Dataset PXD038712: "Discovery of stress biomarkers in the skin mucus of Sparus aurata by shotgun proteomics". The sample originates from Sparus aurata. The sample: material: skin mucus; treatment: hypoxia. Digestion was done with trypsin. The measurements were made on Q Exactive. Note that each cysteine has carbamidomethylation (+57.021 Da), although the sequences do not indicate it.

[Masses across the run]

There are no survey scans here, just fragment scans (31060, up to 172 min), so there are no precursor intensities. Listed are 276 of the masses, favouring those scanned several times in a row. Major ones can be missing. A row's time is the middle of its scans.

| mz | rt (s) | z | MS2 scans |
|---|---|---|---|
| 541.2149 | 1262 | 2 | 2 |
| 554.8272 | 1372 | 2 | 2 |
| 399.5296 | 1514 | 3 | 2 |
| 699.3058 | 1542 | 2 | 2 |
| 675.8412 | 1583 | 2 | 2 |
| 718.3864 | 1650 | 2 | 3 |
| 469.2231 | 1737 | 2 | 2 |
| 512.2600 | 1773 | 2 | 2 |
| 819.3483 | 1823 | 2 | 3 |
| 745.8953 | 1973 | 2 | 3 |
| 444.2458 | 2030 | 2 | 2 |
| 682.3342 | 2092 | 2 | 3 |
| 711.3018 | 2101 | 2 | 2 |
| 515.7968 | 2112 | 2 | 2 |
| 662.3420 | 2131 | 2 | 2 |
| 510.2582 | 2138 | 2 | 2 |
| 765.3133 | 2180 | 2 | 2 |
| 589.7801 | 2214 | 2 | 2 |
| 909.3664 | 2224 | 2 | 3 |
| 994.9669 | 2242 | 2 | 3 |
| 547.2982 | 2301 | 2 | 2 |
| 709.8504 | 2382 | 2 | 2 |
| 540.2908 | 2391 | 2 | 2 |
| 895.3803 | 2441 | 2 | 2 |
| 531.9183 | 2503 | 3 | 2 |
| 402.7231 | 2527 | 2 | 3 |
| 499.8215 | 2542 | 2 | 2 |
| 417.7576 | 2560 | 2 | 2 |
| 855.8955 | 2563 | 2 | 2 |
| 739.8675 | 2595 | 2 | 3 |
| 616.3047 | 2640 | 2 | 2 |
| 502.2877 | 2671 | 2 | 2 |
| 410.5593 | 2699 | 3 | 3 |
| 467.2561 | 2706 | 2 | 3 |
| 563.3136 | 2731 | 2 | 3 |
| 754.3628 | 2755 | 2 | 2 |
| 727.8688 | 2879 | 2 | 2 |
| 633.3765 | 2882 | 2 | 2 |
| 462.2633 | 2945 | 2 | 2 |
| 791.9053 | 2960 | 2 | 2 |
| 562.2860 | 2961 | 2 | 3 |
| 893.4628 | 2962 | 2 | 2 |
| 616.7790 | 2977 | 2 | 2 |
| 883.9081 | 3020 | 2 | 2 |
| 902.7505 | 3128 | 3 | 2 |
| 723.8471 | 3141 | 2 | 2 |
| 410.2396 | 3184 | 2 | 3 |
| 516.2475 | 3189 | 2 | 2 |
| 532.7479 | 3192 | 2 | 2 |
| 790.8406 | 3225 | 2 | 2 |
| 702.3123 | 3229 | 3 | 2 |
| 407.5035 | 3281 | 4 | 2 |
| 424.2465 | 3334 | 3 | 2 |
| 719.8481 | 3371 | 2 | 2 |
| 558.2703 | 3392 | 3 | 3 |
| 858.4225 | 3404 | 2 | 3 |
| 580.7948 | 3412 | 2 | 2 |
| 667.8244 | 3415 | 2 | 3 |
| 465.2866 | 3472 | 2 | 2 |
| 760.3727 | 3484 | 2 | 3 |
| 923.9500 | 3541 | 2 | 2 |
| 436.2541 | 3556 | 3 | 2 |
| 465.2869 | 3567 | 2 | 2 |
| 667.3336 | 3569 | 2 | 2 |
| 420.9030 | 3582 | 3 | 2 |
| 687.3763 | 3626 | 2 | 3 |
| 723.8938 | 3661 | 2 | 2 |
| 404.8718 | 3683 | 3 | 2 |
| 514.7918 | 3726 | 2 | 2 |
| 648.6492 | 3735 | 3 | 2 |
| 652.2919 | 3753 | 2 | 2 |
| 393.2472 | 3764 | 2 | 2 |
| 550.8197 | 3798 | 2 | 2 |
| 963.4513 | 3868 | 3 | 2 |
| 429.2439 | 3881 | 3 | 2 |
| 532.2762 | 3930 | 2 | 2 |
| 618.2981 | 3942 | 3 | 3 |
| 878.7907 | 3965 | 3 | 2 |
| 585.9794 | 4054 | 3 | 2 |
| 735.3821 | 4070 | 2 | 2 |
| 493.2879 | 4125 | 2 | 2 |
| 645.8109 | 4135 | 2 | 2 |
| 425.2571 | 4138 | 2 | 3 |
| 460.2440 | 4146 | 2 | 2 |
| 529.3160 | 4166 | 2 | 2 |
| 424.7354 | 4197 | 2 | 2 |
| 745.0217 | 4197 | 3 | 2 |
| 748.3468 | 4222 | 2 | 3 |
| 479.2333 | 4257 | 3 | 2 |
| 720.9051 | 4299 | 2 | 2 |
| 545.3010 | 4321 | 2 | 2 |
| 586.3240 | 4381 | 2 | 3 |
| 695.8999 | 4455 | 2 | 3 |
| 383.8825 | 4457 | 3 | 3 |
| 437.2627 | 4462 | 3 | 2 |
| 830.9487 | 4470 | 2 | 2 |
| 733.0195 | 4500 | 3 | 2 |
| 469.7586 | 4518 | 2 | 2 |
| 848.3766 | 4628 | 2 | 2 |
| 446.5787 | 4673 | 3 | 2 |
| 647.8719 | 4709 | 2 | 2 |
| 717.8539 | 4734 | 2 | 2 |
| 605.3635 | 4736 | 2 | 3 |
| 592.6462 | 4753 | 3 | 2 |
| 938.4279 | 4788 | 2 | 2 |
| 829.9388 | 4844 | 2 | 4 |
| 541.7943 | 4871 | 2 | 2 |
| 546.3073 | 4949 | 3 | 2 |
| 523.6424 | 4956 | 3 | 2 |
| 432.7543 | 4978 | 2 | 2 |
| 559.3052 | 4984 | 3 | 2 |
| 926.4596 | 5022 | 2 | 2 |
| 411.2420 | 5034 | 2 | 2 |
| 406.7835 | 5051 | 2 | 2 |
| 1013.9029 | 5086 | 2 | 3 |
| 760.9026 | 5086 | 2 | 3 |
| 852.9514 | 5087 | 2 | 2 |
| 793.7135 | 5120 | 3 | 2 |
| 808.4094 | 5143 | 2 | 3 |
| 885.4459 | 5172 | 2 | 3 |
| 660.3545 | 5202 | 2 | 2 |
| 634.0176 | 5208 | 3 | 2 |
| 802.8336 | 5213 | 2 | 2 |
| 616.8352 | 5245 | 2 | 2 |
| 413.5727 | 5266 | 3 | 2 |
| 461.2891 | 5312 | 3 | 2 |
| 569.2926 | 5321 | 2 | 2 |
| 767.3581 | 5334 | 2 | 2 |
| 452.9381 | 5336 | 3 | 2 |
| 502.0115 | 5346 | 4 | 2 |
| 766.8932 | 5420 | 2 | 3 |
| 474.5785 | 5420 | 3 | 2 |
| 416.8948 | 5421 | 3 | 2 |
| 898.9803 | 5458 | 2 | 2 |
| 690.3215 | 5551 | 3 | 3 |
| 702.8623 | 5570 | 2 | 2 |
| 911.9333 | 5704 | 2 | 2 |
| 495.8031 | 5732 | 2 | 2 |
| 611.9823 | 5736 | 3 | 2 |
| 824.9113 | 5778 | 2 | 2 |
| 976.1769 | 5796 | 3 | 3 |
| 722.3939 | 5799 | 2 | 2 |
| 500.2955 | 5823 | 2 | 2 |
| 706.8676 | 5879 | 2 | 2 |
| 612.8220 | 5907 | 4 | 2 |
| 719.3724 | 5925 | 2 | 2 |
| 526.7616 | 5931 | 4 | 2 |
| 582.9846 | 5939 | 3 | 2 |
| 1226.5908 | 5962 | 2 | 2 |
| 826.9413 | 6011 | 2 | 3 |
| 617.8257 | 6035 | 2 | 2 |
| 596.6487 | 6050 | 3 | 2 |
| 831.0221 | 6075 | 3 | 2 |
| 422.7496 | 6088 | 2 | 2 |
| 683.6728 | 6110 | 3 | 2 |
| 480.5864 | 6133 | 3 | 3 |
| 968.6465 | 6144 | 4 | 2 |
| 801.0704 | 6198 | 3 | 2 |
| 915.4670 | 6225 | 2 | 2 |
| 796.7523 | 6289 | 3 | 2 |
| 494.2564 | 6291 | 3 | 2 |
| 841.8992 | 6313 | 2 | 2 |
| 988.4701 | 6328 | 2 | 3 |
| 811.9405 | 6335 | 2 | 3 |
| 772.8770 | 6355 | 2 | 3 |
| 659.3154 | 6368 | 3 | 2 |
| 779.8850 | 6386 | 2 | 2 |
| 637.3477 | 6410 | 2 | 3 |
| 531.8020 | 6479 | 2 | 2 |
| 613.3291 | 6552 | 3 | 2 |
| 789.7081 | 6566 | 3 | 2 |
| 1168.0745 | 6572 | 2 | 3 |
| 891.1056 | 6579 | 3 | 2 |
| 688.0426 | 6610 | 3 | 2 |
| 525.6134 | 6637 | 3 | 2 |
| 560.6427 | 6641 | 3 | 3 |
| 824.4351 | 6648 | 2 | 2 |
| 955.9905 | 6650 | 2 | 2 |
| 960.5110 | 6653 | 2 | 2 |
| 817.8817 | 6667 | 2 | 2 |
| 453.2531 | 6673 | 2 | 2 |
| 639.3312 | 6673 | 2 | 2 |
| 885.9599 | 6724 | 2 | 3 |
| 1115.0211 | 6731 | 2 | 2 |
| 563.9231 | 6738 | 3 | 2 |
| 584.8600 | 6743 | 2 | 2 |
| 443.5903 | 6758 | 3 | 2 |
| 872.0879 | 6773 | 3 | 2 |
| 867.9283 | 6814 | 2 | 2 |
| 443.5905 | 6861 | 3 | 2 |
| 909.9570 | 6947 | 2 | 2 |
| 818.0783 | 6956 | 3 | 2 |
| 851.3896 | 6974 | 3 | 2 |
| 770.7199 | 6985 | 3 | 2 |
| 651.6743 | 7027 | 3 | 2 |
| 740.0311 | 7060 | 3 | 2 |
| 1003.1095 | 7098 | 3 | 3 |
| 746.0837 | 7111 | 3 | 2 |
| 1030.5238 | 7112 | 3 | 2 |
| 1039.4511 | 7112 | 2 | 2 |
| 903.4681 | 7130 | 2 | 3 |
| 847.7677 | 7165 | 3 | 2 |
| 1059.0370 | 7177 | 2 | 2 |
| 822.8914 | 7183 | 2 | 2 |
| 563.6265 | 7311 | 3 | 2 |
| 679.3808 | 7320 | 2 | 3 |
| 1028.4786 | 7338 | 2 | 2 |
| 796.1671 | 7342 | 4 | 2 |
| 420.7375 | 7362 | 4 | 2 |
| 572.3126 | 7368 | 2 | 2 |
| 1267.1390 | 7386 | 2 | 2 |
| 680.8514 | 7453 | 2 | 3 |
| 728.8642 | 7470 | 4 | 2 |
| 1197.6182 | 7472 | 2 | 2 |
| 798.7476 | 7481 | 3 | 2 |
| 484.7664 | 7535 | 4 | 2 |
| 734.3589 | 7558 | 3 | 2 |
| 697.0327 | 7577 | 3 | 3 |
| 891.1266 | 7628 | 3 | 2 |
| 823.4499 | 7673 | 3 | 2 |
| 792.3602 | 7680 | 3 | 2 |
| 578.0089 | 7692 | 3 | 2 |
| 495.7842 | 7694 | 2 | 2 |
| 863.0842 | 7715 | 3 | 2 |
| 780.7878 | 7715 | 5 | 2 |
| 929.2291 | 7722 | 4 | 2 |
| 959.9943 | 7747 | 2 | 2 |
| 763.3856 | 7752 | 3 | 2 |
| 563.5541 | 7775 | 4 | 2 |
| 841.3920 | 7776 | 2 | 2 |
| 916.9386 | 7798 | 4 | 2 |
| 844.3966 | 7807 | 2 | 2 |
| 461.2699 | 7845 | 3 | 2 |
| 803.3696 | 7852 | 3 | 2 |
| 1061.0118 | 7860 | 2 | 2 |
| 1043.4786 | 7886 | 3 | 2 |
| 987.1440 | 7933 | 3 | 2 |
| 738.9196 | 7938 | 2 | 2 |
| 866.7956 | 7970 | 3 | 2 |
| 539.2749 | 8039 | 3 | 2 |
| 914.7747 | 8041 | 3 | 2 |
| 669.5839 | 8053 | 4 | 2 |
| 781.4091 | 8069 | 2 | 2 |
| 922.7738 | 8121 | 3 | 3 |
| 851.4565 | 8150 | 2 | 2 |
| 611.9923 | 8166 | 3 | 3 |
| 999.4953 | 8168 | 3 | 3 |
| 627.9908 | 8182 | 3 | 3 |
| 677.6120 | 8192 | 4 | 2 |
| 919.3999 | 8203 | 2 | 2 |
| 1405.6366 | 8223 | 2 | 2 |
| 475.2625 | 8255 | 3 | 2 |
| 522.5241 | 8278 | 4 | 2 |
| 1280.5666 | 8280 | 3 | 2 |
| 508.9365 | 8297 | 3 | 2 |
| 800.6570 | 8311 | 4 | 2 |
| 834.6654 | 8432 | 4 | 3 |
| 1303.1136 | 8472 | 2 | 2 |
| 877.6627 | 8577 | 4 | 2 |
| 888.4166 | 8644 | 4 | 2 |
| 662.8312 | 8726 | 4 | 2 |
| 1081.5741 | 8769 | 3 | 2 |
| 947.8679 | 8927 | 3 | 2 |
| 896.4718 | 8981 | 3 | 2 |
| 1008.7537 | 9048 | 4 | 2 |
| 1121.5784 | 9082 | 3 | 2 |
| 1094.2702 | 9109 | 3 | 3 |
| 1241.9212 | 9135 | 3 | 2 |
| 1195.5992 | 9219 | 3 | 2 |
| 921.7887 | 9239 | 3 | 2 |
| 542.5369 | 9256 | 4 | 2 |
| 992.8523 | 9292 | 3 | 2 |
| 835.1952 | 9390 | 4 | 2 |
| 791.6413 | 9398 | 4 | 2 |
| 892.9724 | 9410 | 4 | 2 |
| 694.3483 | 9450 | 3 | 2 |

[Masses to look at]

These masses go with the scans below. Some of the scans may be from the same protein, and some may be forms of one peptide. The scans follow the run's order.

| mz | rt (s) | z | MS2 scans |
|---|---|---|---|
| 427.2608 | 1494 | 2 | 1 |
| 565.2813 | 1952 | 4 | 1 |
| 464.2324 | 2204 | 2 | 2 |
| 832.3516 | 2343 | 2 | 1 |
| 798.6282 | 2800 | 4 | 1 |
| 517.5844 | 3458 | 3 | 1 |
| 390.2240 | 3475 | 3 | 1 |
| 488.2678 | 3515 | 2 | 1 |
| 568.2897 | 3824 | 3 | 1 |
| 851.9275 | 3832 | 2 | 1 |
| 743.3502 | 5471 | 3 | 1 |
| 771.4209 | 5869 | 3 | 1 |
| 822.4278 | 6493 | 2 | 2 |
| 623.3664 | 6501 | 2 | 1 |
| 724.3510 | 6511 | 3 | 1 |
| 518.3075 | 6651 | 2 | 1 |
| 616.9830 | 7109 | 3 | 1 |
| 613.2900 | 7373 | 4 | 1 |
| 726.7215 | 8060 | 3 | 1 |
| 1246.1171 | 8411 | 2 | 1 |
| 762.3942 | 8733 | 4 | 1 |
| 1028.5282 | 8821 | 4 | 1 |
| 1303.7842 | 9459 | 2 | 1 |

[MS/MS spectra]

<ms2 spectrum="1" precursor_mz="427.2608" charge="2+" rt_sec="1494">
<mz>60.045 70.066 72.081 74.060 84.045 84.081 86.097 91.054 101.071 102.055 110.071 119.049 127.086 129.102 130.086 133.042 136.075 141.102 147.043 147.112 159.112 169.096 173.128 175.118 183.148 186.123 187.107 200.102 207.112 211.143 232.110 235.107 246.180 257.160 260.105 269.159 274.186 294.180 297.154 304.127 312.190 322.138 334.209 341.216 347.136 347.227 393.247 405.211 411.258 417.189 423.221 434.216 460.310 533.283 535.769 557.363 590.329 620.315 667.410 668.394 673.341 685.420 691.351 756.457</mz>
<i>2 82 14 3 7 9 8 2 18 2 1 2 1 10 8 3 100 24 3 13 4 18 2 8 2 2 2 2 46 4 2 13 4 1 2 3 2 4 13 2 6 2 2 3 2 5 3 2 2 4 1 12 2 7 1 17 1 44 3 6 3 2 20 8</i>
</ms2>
Best match: PAQPLTVK
Probability correct: 0.90
Source protein: Phosphatidylethanolamine binding protein 1 (pebp1, A0A671XG20)
Peak assignments:
ion	m/z
imm. P	70.066
imm. V	72.081
imm. T	74.060
imm. Q-NH3	84.045
imm. K-NH3	84.081
imm. L/I	86.097
imm. Q	101.071
y1-H2O	129.102
y1-NH3	130.086
a2	141.102
y1	147.112
b2	169.096
y2	246.180
a3	269.159
int(PLT-H2O)	294.180
b3	297.154
int(PLT)	312.190
y6-H2O 2+	334.209
y3	347.227
int(PLTV)	411.258
y4	460.310
y5	557.363
b6-H2O	590.329
y6-H2O	667.410
y6-NH3	668.394
y6	685.420
y7	756.457
Probably mixed in: YASVCVR (2+, m/z 427.71): y1 175.118, b2 235.107, y2 274.186, b3 322.138, y3 434.216, y4 533.283, y5 620.315, y6 691.351

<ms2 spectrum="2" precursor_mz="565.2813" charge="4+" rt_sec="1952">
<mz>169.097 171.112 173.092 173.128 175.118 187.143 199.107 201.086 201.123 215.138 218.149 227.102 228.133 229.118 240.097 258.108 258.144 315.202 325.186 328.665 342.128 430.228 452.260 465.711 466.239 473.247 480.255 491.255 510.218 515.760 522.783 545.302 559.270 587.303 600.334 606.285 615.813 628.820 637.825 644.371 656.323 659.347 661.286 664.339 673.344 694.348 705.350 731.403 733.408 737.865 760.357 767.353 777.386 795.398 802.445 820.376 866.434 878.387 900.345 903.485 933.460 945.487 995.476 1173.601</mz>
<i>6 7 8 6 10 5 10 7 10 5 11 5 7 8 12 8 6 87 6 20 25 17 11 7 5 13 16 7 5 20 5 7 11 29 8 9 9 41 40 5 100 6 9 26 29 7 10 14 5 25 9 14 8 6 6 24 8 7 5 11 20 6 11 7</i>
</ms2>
Best match: LTQHPRPDVETAEQPEDPAK
Probability correct: 0.99
Source protein: Putative zinc finger protein 66 (znf576.2, A0A671XIS4)
Peak assignments:
ion	m/z
int(PA)	169.097
int(TA)	173.092
a2	187.143
int(PE-CO)	199.107
int(AE)	201.086
y2-NH3	201.123
b2	215.138
y2	218.149
int(PE)	227.102
int(VE)	229.118
int(EQ-H2O)	240.097
int(EQ)	258.108
y3	315.202
b3-H2O	325.186
y6 2+	328.665
int(PED)	342.128
y4	430.228
a4	452.260
int(PRPD)	466.239
b8 2+	473.247
b4	480.255
int(PEDPA)	510.218
b9 2+	522.783
y5	559.270
b10 2+	587.303
b11-H2O 2+	628.820
b11 2+	637.825
y6	656.323
b12-H2O 2+	664.339
b12 2+	673.344
int(PRPDVE)	694.348
b6	733.408
b13 2+	737.865
y7-NH3	767.353
b8	945.487
b10	1173.601

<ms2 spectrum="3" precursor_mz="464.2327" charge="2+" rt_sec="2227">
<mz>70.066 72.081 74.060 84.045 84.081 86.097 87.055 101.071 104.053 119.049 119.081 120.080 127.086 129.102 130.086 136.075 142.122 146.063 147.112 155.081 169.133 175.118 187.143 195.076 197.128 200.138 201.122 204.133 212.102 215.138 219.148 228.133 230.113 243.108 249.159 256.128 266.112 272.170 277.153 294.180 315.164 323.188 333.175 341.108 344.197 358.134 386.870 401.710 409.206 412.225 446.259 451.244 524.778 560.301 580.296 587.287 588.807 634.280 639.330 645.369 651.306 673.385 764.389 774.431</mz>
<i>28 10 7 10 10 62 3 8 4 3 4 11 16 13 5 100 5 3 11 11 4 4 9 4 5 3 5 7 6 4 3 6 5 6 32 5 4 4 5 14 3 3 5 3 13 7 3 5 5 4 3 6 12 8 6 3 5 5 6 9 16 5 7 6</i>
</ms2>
Best match: YLNQDFK
Probability correct: 0.99
Source protein: calpain-2 (U5YQL7)
Peak assignments:
ion	m/z
imm. Q-NH3	84.045
imm. K-NH3	84.081
imm. L/I	86.097
imm. N	87.055
imm. Q	101.071
imm. F	120.080
y1-H2O	129.102
y1-NH3	130.086
imm. Y	136.075
y1	147.112
int(LN-CO)	200.138
int(LN)	228.133
int(NQ)	243.108
a2	249.159
b2	277.153
y2	294.180
int(NQD)	358.134
y3	409.206
b5	634.280
y5	651.306
y6	764.389

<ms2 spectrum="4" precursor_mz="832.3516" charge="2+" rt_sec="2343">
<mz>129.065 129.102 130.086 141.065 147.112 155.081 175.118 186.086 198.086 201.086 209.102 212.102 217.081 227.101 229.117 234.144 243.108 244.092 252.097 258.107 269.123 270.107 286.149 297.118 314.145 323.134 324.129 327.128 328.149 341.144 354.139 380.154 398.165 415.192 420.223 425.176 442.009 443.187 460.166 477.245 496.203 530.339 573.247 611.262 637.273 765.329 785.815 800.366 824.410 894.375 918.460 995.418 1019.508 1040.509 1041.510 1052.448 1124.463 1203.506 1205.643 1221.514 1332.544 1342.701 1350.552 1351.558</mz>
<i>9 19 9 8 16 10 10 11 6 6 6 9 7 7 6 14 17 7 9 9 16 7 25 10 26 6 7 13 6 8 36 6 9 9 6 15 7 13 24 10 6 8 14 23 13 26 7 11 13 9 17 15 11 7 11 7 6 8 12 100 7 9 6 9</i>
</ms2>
Best match: GGAGAEPETEGACGWSK
Probability correct: 0.99
Source protein: Protein deacetylase HDAC6 (hdac6, A0A671XG12)
Peak assignments:
ion	m/z
int(GA)	129.065
y1-H2O	129.102
y1-NH3	130.086
y1	147.112
b3	186.086
int(AE)	201.086
int(EP)	227.101
y2	234.144
b4	243.108
int(GAE)	258.107
a5	286.149
b5	314.145
int(PET)	328.149
a6	415.192
y3	420.223
b6-H2O	425.176
b6	443.187
y4	477.245
y11 2+	611.262
y5	637.273
y7	765.329
y8	894.375
y9	995.418
y10	1124.463
y11-H2O	1203.506
y11	1221.514
y12-H2O	1332.544
y12	1350.552
y12 iso1	1351.558

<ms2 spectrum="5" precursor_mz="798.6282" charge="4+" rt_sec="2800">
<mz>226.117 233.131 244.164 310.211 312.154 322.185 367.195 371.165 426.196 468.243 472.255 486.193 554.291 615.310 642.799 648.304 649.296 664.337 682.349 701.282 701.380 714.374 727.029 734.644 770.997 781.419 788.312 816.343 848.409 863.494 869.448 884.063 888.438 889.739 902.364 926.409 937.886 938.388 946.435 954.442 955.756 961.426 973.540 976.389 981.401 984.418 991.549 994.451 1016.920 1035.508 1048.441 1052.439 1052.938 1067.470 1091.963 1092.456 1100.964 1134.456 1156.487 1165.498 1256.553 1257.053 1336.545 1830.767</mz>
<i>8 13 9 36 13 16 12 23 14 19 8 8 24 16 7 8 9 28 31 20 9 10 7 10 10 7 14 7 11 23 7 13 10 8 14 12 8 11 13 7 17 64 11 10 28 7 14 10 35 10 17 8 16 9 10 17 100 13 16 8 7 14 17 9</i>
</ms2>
Best match: LPVPDVNKQPAASAGDRPEDSASTSGSADHQS
Probability correct: 0.99
Source protein: Protein farnesyltransferase subunit beta (FNTB, A0A671WKV3)
Peak assignments:
ion	m/z
int(QP)	226.117
b3	310.211
int(VPD)	312.154
y3	371.165
int(PDVN)	426.196
y4	486.193
int(PDVNK)	554.291
int(PDVNKQ)	682.349
y7	701.282
y8	788.312
y16 2+	816.343
b8	863.494
y18 2+	902.364
y19 2+	937.886
y19 2+ iso1	938.388
y29 3+	961.426
b9-H2O	973.540
y10	976.389
y20 2+	981.401
b9	991.549
y30 3+	994.451
y21 2+	1016.920
y22 2+	1052.439
y22 2+ iso1	1052.938
y23-H2O 2+	1091.963
y23-NH3 2+	1092.456
y23 2+	1100.964
y12	1134.456
y24-NH3 2+	1156.487

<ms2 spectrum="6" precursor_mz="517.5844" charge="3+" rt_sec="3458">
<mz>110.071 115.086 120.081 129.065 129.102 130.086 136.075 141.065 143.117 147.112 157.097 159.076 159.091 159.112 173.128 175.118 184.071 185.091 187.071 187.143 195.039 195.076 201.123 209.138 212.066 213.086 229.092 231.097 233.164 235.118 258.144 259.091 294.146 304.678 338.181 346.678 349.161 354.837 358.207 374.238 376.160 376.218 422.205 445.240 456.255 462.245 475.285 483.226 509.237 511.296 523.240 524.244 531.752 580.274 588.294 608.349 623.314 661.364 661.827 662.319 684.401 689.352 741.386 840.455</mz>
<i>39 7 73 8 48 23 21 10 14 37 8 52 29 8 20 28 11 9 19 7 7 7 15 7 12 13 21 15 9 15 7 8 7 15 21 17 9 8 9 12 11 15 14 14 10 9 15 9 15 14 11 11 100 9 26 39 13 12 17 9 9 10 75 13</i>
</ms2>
Best match: NNFLPSADMETRR
Probability correct: 0.99
Source protein: ubiquitinyl hydrolase 1 (USP9X, A0A671XWB2)
Peak assignments:
ion	m/z
imm. F	120.081
y1	175.118
b2-NH3	212.066
b2	229.092
y5 2+	346.678
b3	376.160
int(FLPS)	445.240
y8 2+	483.226
y9-NH3 2+	523.240
y9 2+	531.752
y10 2+	588.294
y11 2+	661.827

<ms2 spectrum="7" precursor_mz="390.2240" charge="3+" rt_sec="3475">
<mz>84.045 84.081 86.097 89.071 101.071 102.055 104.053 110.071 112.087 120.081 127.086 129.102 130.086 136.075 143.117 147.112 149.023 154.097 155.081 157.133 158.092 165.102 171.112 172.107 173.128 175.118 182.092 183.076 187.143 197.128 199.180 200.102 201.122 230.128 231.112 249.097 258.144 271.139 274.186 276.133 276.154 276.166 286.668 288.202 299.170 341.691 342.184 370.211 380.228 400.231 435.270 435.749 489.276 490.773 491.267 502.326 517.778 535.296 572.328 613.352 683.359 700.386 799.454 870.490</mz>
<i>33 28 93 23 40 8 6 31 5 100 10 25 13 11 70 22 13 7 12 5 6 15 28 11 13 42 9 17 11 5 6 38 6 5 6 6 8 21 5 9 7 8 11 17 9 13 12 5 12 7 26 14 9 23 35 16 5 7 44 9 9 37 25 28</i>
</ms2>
Best match: VAQAVQHFLR
Probability correct: 0.99
Source protein: Protein farnesyltransferase subunit beta (FNTB, A0A671WKV3)
Peak assignments:
ion	m/z
imm. Q-NH3	84.045
imm. L/I	86.097
imm. Q	101.071
imm. H	110.071
imm. R-NH3	112.087
imm. F	120.081
a2	143.117
y1-NH3	158.092
b2	171.112
int(AQ-CO)	172.107
y1	175.118
int(AQ)	200.102
int(AQA)	271.139
y4 2+	286.668
y2	288.202
b3	299.170
y5-NH3 2+	342.184
b4	370.211
y6 2+	400.231
y3	435.270
y7 2+	435.749
y8-NH3 2+	491.267
y9 2+	535.296
y4	572.328
y5-NH3	683.359
y5	700.386
y6	799.454
y7	870.490

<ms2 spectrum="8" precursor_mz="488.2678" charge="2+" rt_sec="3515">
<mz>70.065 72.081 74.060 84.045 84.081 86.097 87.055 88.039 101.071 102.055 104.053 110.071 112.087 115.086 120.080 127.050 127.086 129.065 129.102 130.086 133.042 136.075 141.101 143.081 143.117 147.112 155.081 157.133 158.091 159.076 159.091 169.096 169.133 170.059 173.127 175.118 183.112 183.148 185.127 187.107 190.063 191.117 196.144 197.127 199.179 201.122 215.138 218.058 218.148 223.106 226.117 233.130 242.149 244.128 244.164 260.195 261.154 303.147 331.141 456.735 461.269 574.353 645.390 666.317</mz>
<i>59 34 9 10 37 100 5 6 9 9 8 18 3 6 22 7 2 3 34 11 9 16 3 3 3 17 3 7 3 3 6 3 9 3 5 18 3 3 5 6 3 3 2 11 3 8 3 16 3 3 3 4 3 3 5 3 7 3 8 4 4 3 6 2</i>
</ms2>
Best match: CGIALSLNK
Probability correct: 0.99
Source protein: GCN1 activator of EIF2AK4 (GCN1, A0A671VNW3)
Peak assignments:
ion	m/z
imm. K-NH3	84.081
imm. L/I	86.097
imm. N	87.055
y1-H2O	129.102
y1-NH3	130.086
a1	133.042
y1	147.112
a2	190.063
b2	218.058
int(GIA)	242.149
y2-NH3	244.128
y2	261.154
a3	303.147
b3	331.141
y4	461.269
y5	574.353
y6	645.390

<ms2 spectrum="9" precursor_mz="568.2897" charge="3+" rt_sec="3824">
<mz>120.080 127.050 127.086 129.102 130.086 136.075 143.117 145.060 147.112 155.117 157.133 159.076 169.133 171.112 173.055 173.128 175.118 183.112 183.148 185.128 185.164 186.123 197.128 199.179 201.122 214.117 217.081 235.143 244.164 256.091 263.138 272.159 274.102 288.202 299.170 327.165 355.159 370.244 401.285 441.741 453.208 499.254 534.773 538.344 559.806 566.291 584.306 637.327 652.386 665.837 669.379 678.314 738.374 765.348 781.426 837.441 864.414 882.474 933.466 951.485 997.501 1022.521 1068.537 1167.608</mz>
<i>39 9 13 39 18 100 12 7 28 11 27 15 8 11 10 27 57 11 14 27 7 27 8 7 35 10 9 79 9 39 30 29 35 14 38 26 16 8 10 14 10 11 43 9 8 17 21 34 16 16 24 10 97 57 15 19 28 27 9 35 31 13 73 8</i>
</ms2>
Best match: GDTVYVADTENHLIR
Probability correct: 0.90
Source protein: NHL repeat-containing protein 2 (NHLRC2, A0A671X1Z6)
Peak assignments:
ion	m/z
imm. Y	136.075
a2	145.060
b2	173.055
y1	175.118
b3-H2O	256.091
b3	274.102
y2	288.202
b4-H2O	355.159
y3	401.285
y7 2+	441.741
y8 2+	499.254
y9 2+	534.773
y4	538.344
y10 2+	584.306
y5	652.386
y11 2+	665.837
y6	781.426
y7	882.474
y8	997.501
y9	1068.537
y10	1167.608
Probably mixed in: LANVTAIYDR (2+, m/z 568.31): b2 185.128, b3 299.170, y3 453.208, y4 566.291, y5 637.327, y6 738.374, y7 837.441, y8 951.485, y9 1022.521

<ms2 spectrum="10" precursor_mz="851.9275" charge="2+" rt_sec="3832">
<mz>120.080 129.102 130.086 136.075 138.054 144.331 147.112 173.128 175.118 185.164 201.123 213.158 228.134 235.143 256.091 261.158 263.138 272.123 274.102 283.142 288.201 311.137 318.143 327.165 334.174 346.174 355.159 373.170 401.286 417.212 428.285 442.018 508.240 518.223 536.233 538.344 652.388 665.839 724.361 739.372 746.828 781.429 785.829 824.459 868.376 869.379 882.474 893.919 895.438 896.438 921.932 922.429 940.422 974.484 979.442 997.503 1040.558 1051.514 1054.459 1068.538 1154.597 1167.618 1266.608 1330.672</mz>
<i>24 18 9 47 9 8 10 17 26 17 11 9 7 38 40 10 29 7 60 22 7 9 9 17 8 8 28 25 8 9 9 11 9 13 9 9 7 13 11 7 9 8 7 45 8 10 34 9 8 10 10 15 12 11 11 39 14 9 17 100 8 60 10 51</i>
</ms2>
The same neutral mass as scan 9, in a different charge state and at about the same time. Recurring here: scan 9's y4, y5, y6, y7, y8, y9, y10 and y11 2+.
Best match: GDTVYVADTENHLIR
Probability correct: 0.99
Source protein: NHL repeat-containing protein 2 (NHLRC2, A0A671X1Z6)
Peak assignments:
ion	m/z
imm. Y	136.075
int(TV-CO)	173.128
y1	175.118
int(TV)	201.123
int(VY-CO)	235.143
b3-H2O	256.091
int(VY)	263.138
b3	274.102
y2	288.201
int(YVA)	334.174
b4-H2O	355.159
b4	373.170
y3	401.286
a5	508.240
b5-H2O	518.223
b5	536.233
y4	538.344
y5	652.388
y11 2+	665.839
y6	781.429
y7	882.474
y8	997.503
y9-NH3	1051.514
y9	1068.538
y10	1167.618
y11	1330.672

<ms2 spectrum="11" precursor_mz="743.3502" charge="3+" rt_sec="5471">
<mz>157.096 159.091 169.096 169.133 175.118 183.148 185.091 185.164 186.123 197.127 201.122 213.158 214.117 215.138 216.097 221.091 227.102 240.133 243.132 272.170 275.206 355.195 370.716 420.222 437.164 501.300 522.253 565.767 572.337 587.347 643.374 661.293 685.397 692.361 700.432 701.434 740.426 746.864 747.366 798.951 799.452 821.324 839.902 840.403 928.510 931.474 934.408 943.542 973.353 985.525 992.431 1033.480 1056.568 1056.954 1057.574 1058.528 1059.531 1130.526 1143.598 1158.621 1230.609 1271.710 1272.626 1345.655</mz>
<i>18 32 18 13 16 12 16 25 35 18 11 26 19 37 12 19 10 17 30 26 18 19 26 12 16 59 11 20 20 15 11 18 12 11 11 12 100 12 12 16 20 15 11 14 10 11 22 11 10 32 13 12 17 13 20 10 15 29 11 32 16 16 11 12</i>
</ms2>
Best match: YGTDLWFDSSAGSTPAAPEKK
Probability correct: 0.90
Source protein: ADP-ribosylation factor GTPase-activating protein 2 (ARFGAP2, A0A671XEL3)
Peak assignments:
ion	m/z
imm. W	159.091
int(SAG)	216.097
b2	221.091
int(PAA)	240.133
y2	275.206
int(PEK)	355.195
y7 2+	370.716
b4	437.164
y4	501.300
y5	572.337
y6	643.374
y7	740.426
y15 2+	746.864
y15 2+ iso1	747.366
y16 2+	839.902
y16 2+ iso1	840.403
y9	928.510
y10	985.525
y11	1056.568
y11 iso1	1057.574
y12	1143.598
y14	1345.655

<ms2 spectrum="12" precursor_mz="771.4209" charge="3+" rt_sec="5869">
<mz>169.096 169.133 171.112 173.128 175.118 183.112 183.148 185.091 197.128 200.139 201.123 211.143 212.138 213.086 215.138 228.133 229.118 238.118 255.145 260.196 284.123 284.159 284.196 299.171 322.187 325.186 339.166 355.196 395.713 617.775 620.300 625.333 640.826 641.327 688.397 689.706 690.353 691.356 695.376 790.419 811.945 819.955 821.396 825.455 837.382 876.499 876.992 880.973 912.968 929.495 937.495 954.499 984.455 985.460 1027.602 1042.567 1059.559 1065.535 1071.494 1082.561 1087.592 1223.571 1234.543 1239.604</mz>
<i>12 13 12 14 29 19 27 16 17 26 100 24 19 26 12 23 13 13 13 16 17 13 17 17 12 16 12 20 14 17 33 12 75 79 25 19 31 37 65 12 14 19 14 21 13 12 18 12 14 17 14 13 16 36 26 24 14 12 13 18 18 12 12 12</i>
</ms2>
Best match: DIPINHSLQLVQEHSVQNLK
Probability correct: 0.90
Source protein: Alpha-2-macroglobulin domain-containing protein (LOC115568597, A0A671V1M2)
Peak assignments:
ion	m/z
a2	201.123
b2	229.118
y2	260.196
int(PIN)	325.186
y6	688.397
b6	690.353
y18 3+	695.376
y14 2+	811.945
y7	825.455
y16 2+	937.495
y8	954.499
y18 2+	1042.567
y9-NH3	1065.535
y9	1082.561

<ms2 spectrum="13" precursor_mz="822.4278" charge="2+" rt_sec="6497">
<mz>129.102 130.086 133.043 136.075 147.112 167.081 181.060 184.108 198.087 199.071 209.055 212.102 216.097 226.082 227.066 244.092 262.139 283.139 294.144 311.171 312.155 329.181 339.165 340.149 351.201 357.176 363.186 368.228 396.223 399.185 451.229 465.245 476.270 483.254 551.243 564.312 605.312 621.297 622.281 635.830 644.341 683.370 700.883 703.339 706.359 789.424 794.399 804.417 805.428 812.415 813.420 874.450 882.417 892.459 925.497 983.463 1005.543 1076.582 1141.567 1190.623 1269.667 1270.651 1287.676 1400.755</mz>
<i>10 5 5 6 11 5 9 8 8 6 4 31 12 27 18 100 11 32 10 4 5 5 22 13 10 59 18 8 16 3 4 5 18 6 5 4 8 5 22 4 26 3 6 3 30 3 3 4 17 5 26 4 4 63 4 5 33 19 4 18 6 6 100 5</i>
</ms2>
Best match: QDLPNALSVTELTDK
Probability correct: 0.99
Source protein: ADP-ribosylation factor (ARF5, A0A671YAY5)
Peak assignments:
ion	m/z
y1-H2O	129.102
y1-NH3	130.086
y1	147.112
int(PN-CO)	184.108
int(PN)	212.102
a2	216.097
b2-H2O	226.082
b2-NH3	227.066
b2	244.092
y2	262.139
int(PNA)	283.139
a3	329.181
b3-H2O	339.165
b3-NH3	340.149
b3	357.176
y3	363.186
int(LPNA)	396.223
y4	476.270
b5-NH3	551.243
y5	605.312
b6-H2O	621.297
b6-NH3	622.281
y12-NH3 2+	635.830
y12 2+	644.341
y13 2+	700.883
y6	706.359
y7	805.428
prec-H2O 2+	813.420
y8-H2O	874.450
y8	892.459
y9	1005.543
y10	1076.582
y11	1190.623
y12-H2O	1269.667
y12-NH3	1270.651
y12	1287.676
y13	1400.755
Probably mixed in: SPGAGLYGVTSECAQTYQDDLTK (3+, m/z 821.04): b6 483.254, b8 703.339, y7 882.417, y8 983.463

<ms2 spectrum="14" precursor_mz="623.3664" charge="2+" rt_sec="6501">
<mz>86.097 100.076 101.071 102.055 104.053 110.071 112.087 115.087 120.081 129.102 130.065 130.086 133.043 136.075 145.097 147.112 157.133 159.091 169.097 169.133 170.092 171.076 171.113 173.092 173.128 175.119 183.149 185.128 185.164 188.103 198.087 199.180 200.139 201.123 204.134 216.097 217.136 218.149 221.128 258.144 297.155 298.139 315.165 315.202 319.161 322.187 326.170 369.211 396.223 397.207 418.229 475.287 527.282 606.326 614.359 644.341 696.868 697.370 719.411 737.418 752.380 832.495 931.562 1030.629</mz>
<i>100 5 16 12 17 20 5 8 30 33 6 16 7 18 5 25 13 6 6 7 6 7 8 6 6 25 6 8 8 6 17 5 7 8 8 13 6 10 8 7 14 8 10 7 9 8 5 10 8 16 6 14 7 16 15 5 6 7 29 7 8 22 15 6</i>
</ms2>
Best match: QSVVILMGSLAK
Probability correct: 0.99
Source protein: GCN1 activator of EIF2AK4 (GCN1, A0A671VNW3)
Peak assignments:
ion	m/z
imm. L/I	86.097
a1	101.071
imm. M	104.053
y1-H2O	129.102
y1-NH3	130.086
y1	147.112
int(LA-CO)	157.133
int(LA)	185.128
a2	188.103
b2-H2O	198.087
y2-H2O	200.139
y2-NH3	201.123
b2	216.097
y2	218.149
int(GSL)	258.144
b3-H2O	297.155
b3-NH3	298.139
b3	315.165
b4-H2O	396.223
b4-NH3	397.207
y5	475.287
y6	606.326
prec-H2O 2+	614.359
y7	719.411
y8	832.495
y9	931.562
y10	1030.629

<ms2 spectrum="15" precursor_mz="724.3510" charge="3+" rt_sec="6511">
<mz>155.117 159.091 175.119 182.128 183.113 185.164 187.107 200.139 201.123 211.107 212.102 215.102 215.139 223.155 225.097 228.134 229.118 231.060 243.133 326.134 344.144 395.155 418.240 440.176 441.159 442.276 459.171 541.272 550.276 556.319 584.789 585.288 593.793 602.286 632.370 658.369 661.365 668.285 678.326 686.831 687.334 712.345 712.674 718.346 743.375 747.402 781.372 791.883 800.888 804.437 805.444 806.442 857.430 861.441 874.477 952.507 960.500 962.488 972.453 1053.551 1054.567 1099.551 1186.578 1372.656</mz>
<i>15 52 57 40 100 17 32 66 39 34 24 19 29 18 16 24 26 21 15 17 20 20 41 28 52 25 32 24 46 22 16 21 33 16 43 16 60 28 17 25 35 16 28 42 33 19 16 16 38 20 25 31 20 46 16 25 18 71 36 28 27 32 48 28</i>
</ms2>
Best match: QVDDLDIWSHTNDTIGSVR
Probability correct: 0.99
Source protein: ubiquitinyl hydrolase 1 (USP9X, A0A671XWB2)
Peak assignments:
ion	m/z
imm. W	159.091
y1	175.119
int(SV)	187.107
a2	200.139
int(DL-CO)	201.123
b2-NH3	211.107
int(VD)	215.102
int(TI)	215.139
int(SH)	225.097
b2	228.134
int(DL)	229.118
int(DD)	231.060
b3-NH3	326.134
int(DDL)	344.144
y4	418.240
b4-H2O	440.176
b4-NH3	441.159
int(DDLD)	459.171
y10-H2O 2+	541.272
y10 2+	550.276
y11-H2O 2+	584.789
y11-H2O 2+ iso1	585.288
y11 2+	593.793
y6	632.370
b6-H2O	668.285
y12 2+	686.831
y12 2+ iso1	687.334
prec-H2O 3+	718.346
y13 2+	743.375
y7	747.402
b7-H2O	781.372
y14-H2O 2+	791.883
y14 2+	800.888
y15 2+	857.430
y8	861.441
y9	962.488
y17 2+	972.453
y10	1099.551
y11	1186.578
y12	1372.656

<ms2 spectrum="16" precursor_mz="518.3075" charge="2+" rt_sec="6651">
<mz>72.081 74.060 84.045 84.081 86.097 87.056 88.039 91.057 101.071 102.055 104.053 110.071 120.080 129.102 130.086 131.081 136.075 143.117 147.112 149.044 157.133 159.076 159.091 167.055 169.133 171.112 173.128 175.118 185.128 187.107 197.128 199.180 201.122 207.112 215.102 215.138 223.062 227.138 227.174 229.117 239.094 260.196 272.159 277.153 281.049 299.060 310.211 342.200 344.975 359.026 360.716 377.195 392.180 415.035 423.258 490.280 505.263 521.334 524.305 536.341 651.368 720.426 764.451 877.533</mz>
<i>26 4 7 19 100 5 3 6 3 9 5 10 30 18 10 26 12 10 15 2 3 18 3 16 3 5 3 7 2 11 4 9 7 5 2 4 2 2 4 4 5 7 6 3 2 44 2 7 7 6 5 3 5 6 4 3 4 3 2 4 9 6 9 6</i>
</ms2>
Best match: SALLDLYIK
Probability correct: 0.99
Source protein: GCN1 activator of EIF2AK4 (GCN1, A0A671VNW3)
Peak assignments:
ion	m/z
imm. K-NH3	84.081
imm. L/I	86.097
imm. D	88.039
y1-H2O	129.102
y1-NH3	130.086
a2	131.081
imm. Y	136.075
y1	147.112
b2	159.076
y2	260.196
b3	272.159
int(LLD)	342.200
int(DLY)	392.180
y3	423.258
int(LDLY)	505.263
y4	536.341
y5	651.368
y6	764.451
y7	877.533

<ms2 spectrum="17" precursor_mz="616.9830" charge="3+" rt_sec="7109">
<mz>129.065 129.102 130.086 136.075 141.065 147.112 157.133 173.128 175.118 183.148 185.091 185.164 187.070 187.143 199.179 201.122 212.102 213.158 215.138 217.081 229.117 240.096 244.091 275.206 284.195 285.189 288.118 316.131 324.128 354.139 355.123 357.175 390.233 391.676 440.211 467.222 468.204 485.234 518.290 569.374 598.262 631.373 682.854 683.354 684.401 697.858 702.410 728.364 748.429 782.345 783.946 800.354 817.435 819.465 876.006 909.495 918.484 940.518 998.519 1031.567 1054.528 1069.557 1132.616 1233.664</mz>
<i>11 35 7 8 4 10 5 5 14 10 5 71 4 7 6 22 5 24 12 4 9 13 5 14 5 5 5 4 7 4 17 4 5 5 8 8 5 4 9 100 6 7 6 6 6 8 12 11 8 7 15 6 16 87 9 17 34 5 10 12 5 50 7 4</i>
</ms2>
Best match: QQDIMTTLTDAIQDKK
Probability correct: 0.99
Source protein: GCN1 activator of EIF2AK4 (GCN1, A0A671VNW3)
Peak assignments:
ion	m/z
y1-H2O	129.102
y1-NH3	130.086
y1	147.112
b2-NH3	240.096
y2	275.206
int(TDA)	288.118
b3-H2O	354.139
b3-NH3	355.123
int(QDI)	357.175
y3	390.233
b4-H2O	467.222
b4-NH3	468.204
b4	485.234
y4	518.290
b5-H2O	598.262
y5	631.373
y12 2+	682.854
y12 2+ iso1	683.354
y6-H2O	684.401
y6	702.410
b7-H2O	800.354
y7	817.435
y8	918.484
y9	1031.567
y10	1132.616
y11	1233.664

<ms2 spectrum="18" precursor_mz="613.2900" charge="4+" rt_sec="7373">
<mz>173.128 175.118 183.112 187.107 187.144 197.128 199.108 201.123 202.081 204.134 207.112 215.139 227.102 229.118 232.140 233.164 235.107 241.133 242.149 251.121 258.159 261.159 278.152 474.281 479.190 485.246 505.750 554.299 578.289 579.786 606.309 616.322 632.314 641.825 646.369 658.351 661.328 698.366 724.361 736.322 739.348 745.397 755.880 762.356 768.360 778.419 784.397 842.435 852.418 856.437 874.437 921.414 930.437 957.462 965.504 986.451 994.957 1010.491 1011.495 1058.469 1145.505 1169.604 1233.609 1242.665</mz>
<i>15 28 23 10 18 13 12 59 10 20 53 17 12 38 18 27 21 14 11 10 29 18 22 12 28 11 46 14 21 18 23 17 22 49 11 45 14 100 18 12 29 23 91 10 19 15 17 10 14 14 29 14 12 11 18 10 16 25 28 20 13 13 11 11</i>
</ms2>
Best match: FSGGLEDVSREDFHELFSGHGK
Probability correct: 0.99
Source protein: Small RNA binding exonuclease protection factor La (SSB, A0A671YSQ5)
Peak assignments:
ion	m/z
y2-NH3	187.107
int(SGG)	202.081
y2	204.134
a2	207.112
b2	235.107
y5	485.246
y10 2+	579.786
y6	632.314
y20 3+	739.348
y7	745.397
y21 3+	768.360
y8-H2O	856.437
y8	874.437
y16 2+	930.437
y17-NH3 2+	986.451
y17 2+	994.957
y9	1011.495

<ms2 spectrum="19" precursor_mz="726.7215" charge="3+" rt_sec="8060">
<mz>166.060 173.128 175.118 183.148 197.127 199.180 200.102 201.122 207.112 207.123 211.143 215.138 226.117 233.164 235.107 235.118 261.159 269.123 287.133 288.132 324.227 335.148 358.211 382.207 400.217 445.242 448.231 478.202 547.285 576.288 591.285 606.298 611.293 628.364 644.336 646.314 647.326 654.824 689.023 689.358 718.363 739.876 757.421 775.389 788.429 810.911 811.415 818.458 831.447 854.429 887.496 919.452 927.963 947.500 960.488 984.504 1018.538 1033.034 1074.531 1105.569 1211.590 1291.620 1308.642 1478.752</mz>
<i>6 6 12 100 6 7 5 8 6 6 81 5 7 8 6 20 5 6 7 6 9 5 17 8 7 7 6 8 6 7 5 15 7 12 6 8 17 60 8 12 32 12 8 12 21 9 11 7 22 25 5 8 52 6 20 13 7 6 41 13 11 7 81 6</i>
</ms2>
Best match: IPIFSAAGLPHNEIAAQICR
Probability correct: 0.99
Source protein: Vacuolar proton pump subunit B (atp6v1ba, A0A671UXZ1)
Peak assignments:
ion	m/z
y1	175.118
a2	183.148
int(AQ)	200.102
int(FS-CO)	207.112
int(PH-CO)	207.123
b2	211.143
int(IF-CO)	233.164
int(FS)	235.107
int(PH)	235.118
int(IF)	261.159
int(SAAG)	287.133
b3	324.227
y2	335.148
int(PIF)	358.211
int(PIFS)	445.242
y3	448.231
int(PHNE)	478.202
y4	576.288
int(PHNEI)	591.285
y10 2+	606.298
y11-NH3 2+	646.314
y5	647.326
y11 2+	654.824
y19 3+	689.023
y19 3+ iso1	689.358
y6	718.363
y13 2+	739.876
b8	757.421
y14 2+	775.389
y15 2+	810.911
y15 2+ iso1	811.415
y7	831.447
y16 2+	854.429
y17-NH3 2+	919.452
y17 2+	927.963
y8	960.488
y18 2+	984.504
y19 2+	1033.034
y9	1074.531
y10	1211.590
y11-NH3	1291.620
y11	1308.642
y13	1478.752

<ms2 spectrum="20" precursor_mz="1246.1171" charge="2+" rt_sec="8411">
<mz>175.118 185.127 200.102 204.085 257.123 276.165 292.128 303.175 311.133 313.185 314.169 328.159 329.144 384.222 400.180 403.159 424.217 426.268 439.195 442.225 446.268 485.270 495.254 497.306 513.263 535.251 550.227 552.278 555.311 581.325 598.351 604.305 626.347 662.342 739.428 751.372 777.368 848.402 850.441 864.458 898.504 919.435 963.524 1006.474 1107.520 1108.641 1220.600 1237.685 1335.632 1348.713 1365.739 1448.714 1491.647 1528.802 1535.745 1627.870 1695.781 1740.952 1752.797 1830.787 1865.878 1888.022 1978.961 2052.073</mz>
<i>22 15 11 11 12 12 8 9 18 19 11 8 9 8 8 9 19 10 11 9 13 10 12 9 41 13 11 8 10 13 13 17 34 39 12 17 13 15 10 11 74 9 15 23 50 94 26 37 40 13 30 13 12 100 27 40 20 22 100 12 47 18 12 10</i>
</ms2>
Best match: ALEAGALLGCSIDITSAADSEAVTR
Probability correct: 0.99
Source protein: calpain-2 (U5YQL7)
Peak assignments:
ion	m/z
y1	175.118
b2	185.127
int(AGA)	200.102
y2	276.165
b3	314.169
int(EAGA)	329.144
b5-H2O	424.217
b5	442.225
y4	446.268
a6	485.270
b6-H2O	495.254
b6	513.263
a7	598.351
b7	626.347
y6	662.342
b8	739.428
y7	777.368
y8	848.402
y9	919.435
y10	1006.474
y11	1107.520
y12	1220.600
y13	1335.632
y14	1448.714
y15	1535.745
y16	1695.781
y17	1752.797
y18	1865.878
y19	1978.961
Probably mixed in: LAQQYFLVYQEPIPTGQLVQR (2+, m/z 1246.17): y2 303.175, b3 313.185, b5 604.305, b6 751.372, b7 864.458, y8 898.504, b8 963.524, y10 1108.641, y11 1237.685, y12 1365.739, y13 1528.802, y14 1627.870, y15 1740.952, y16 1888.022

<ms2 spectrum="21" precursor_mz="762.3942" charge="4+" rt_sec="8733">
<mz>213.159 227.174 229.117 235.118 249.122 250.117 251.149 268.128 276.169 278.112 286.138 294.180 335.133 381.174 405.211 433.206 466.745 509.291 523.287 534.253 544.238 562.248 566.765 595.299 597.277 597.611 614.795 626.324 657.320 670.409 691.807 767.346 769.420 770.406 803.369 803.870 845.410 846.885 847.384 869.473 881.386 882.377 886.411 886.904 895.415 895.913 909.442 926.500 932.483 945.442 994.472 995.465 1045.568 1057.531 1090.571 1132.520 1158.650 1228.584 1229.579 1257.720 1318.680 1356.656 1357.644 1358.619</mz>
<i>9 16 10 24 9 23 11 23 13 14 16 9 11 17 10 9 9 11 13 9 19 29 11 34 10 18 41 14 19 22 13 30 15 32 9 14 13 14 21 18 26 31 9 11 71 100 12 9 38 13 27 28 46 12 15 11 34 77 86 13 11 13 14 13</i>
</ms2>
Best match: FKLPPGEYLIVPSTFEPHLNGDFCIR
Probability correct: 0.99
Source protein: calpain-2 (U5YQL7)
Peak assignments:
ion	m/z
int(IV)	213.159
int(LI)	227.174
int(PH)	235.118
int(TF)	249.122
int(HL)	251.149
int(PST-H2O)	268.128
b2	276.169
int(PST)	286.138
int(PPGE)	381.174
int(PSTF)	433.206
b8 2+	466.745
b9 2+	523.287
int(PPGEY)	544.238
int(PSTFE)	562.248
y4	595.299
y15 3+	597.277
y15 3+ iso1	597.611
y10 2+	614.795
int(PPGEYL)	657.320
y6	767.346
b7	769.420
y13 2+	803.369
y13 2+ iso1	803.870
y14 2+	846.885
y14 2+ iso1	847.384
y7	881.386
y15-H2O 2+	886.411
y15-NH3 2+	886.904
y15 2+	895.415
y15 2+ iso1	895.913
b8	932.483
y8	994.472
b9	1045.568
b10	1158.650
y10	1228.584
y10 iso1	1229.579
b11	1257.720

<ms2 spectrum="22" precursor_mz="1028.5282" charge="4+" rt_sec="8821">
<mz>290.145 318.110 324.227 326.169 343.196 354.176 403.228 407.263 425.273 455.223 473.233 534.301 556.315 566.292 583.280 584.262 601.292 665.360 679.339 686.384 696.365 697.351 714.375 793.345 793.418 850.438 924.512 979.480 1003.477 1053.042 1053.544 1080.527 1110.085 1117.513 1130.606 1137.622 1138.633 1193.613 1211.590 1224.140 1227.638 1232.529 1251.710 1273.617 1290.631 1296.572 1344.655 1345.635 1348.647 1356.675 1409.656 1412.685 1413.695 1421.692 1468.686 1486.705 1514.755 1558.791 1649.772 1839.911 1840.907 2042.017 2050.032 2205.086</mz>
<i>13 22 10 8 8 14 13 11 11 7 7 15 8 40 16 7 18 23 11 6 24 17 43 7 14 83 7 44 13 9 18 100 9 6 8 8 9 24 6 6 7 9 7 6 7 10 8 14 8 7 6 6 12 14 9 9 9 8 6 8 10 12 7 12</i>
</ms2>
Best match: NGSITQIPILTMPNDDITHPIPDLTGYITEGQVYIDR
Probability correct: 0.90
Source protein: Vacuolar proton pump subunit B (atp6v1ba, A0A671UXZ1)
Peak assignments:
ion	m/z
y2	290.145
int(IPI)	324.227
int(IPD)	326.169
int(ITQ)	343.196
b4-H2O	354.176
y3	403.228
int(PILT)	425.273
b5-H2O	455.223
b5	473.233
int(PILTM)	556.315
y4	566.292
b6-H2O	583.280
b6-NH3	584.262
b6	601.292
y5	665.360
a7	686.384
b7-H2O	696.365
b7-NH3	697.351
b7	714.375
y6	793.418
y7	850.438
b9	924.512
y8	979.480
y9	1080.527
b11	1138.633
y10	1193.613
y11	1356.675
y25-H2O 2+	1412.685
y12	1413.695
y25 2+	1421.692
y13	1514.755
y16	1839.911
y16 iso1	1840.907
y18	2050.032

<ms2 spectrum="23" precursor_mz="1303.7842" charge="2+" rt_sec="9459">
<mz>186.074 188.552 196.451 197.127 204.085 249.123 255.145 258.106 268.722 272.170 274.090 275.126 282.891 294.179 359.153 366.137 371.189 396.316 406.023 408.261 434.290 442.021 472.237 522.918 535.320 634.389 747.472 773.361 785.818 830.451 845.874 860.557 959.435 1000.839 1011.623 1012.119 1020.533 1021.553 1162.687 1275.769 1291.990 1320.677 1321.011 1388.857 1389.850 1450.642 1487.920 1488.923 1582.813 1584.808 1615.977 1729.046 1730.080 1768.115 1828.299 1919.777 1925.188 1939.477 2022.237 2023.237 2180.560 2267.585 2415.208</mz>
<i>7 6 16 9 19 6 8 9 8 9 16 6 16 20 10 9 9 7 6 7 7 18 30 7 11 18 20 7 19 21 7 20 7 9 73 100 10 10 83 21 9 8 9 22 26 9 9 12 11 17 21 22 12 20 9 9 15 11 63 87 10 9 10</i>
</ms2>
Best match: ITQELPPVLQVLIPLLQSPLAAPR
Probability correct: 0.90
Source protein: GCN1 activator of EIF2AK4 (GCN1, A0A671VNW3)
Peak assignments:
ion	m/z
b2-H2O	197.127
y2-NH3	255.145
y2	272.170
int(PPV)	294.179
int(TQE)	359.153
int(QEL)	371.189
b4	472.237
int(PPVLQ)	535.320
int(PPVLQV)	634.389
y19 2+	1011.623
y19 2+ iso1	1012.119
y11	1162.687
y12	1275.769
y13	1388.857
y13 iso1	1389.850
y14	1487.920
y14 iso1	1488.923
y15	1615.977
y18	1925.188
y19	2022.237
y19 iso1	2023.237

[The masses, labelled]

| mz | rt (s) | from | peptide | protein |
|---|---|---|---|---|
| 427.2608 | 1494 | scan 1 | PAQPLTVK | pebp1 |
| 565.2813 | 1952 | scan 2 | LTQHPRPDVETAEQPEDPAK | znf576.2 |
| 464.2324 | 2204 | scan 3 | YLNQDFK | calpain-2 (U5YQL7) |
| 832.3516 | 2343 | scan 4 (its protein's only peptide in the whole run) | GGAGAEPETEGACGWSK | hdac6 (rests on one peptide) |
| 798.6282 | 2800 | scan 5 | LPVPDVNKQPAASAGDRPEDSASTSGSADHQS | FNTB |
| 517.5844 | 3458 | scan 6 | NNFLPSADMETRR | USP9X |
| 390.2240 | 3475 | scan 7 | VAQAVQHFLR | FNTB |
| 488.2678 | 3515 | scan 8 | CGIALSLNK | GCN1 |
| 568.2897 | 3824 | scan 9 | GDTVYVADTENHLIR | NHLRC2 |
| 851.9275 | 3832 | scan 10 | GDTVYVADTENHLIR | NHLRC2 |
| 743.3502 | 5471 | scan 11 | YGTDLWFDSSAGSTPAAPEKK | ARFGAP2 |
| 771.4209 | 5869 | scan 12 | DIPINHSLQLVQEHSVQNLK | Alpha-2-macroglobulin domain-containing protein (A0A671V1M2) |
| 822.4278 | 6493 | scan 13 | QDLPNALSVTELTDK | ARF5 |
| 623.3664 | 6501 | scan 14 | QSVVILMGSLAK | GCN1 |
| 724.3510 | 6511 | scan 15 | QVDDLDIWSHTNDTIGSVR | USP9X |
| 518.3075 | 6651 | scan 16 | SALLDLYIK | GCN1 |
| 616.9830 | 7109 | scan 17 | QQDIMTTLTDAIQDKK | GCN1 |
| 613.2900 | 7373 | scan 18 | FSGGLEDVSREDFHELFSGHGK | SSB |
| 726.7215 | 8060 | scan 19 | IPIFSAAGLPHNEIAAQICR | atp6v1ba |
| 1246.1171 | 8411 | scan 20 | ALEAGALLGCSIDITSAADSEAVTR | calpain-2 (U5YQL7) |
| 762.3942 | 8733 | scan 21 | FKLPPGEYLIVPSTFEPHLNGDFCIR | calpain-2 (U5YQL7) |
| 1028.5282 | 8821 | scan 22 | NGSITQIPILTMPNDDITHPIPDLTGYITEGQVYIDR | atp6v1ba |
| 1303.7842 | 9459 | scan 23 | ITQELPPVLQVLIPLLQSPLAAPR | GCN1 |

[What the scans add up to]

- Scans 3, 20 and 21: 3 peptides of calpain-2 (U5YQL7). These scans cover residues 27-33, 231-255 and 472-497 of its 697 residues.
- Scans 5 and 7: 2 peptides of Protein farnesyltransferase subunit beta (FNTB, A0A671WKV3). These scans cover residues 393-434 of its 434 residues.
- Scans 6 and 15: 2 peptides of ubiquitinyl hydrolase 1 (USP9X, A0A671XWB2). These scans cover residues 915-933 and 1150-1162 of its 2616 residues.
- Scans 8, 14, 16, 17 and 23: 5 peptides of GCN1 activator of EIF2AK4 (GCN1, A0A671VNW3). These scans cover residues 216-224, 861-884, 1221-1229, 1303-1314 and 1401-1416 of its 2656 residues.
- Scans 19 and 22: 2 peptides of Vacuolar proton pump subunit B (atp6v1ba, A0A671UXZ1). These scans cover residues 180-199 and 336-372 of its 503 residues.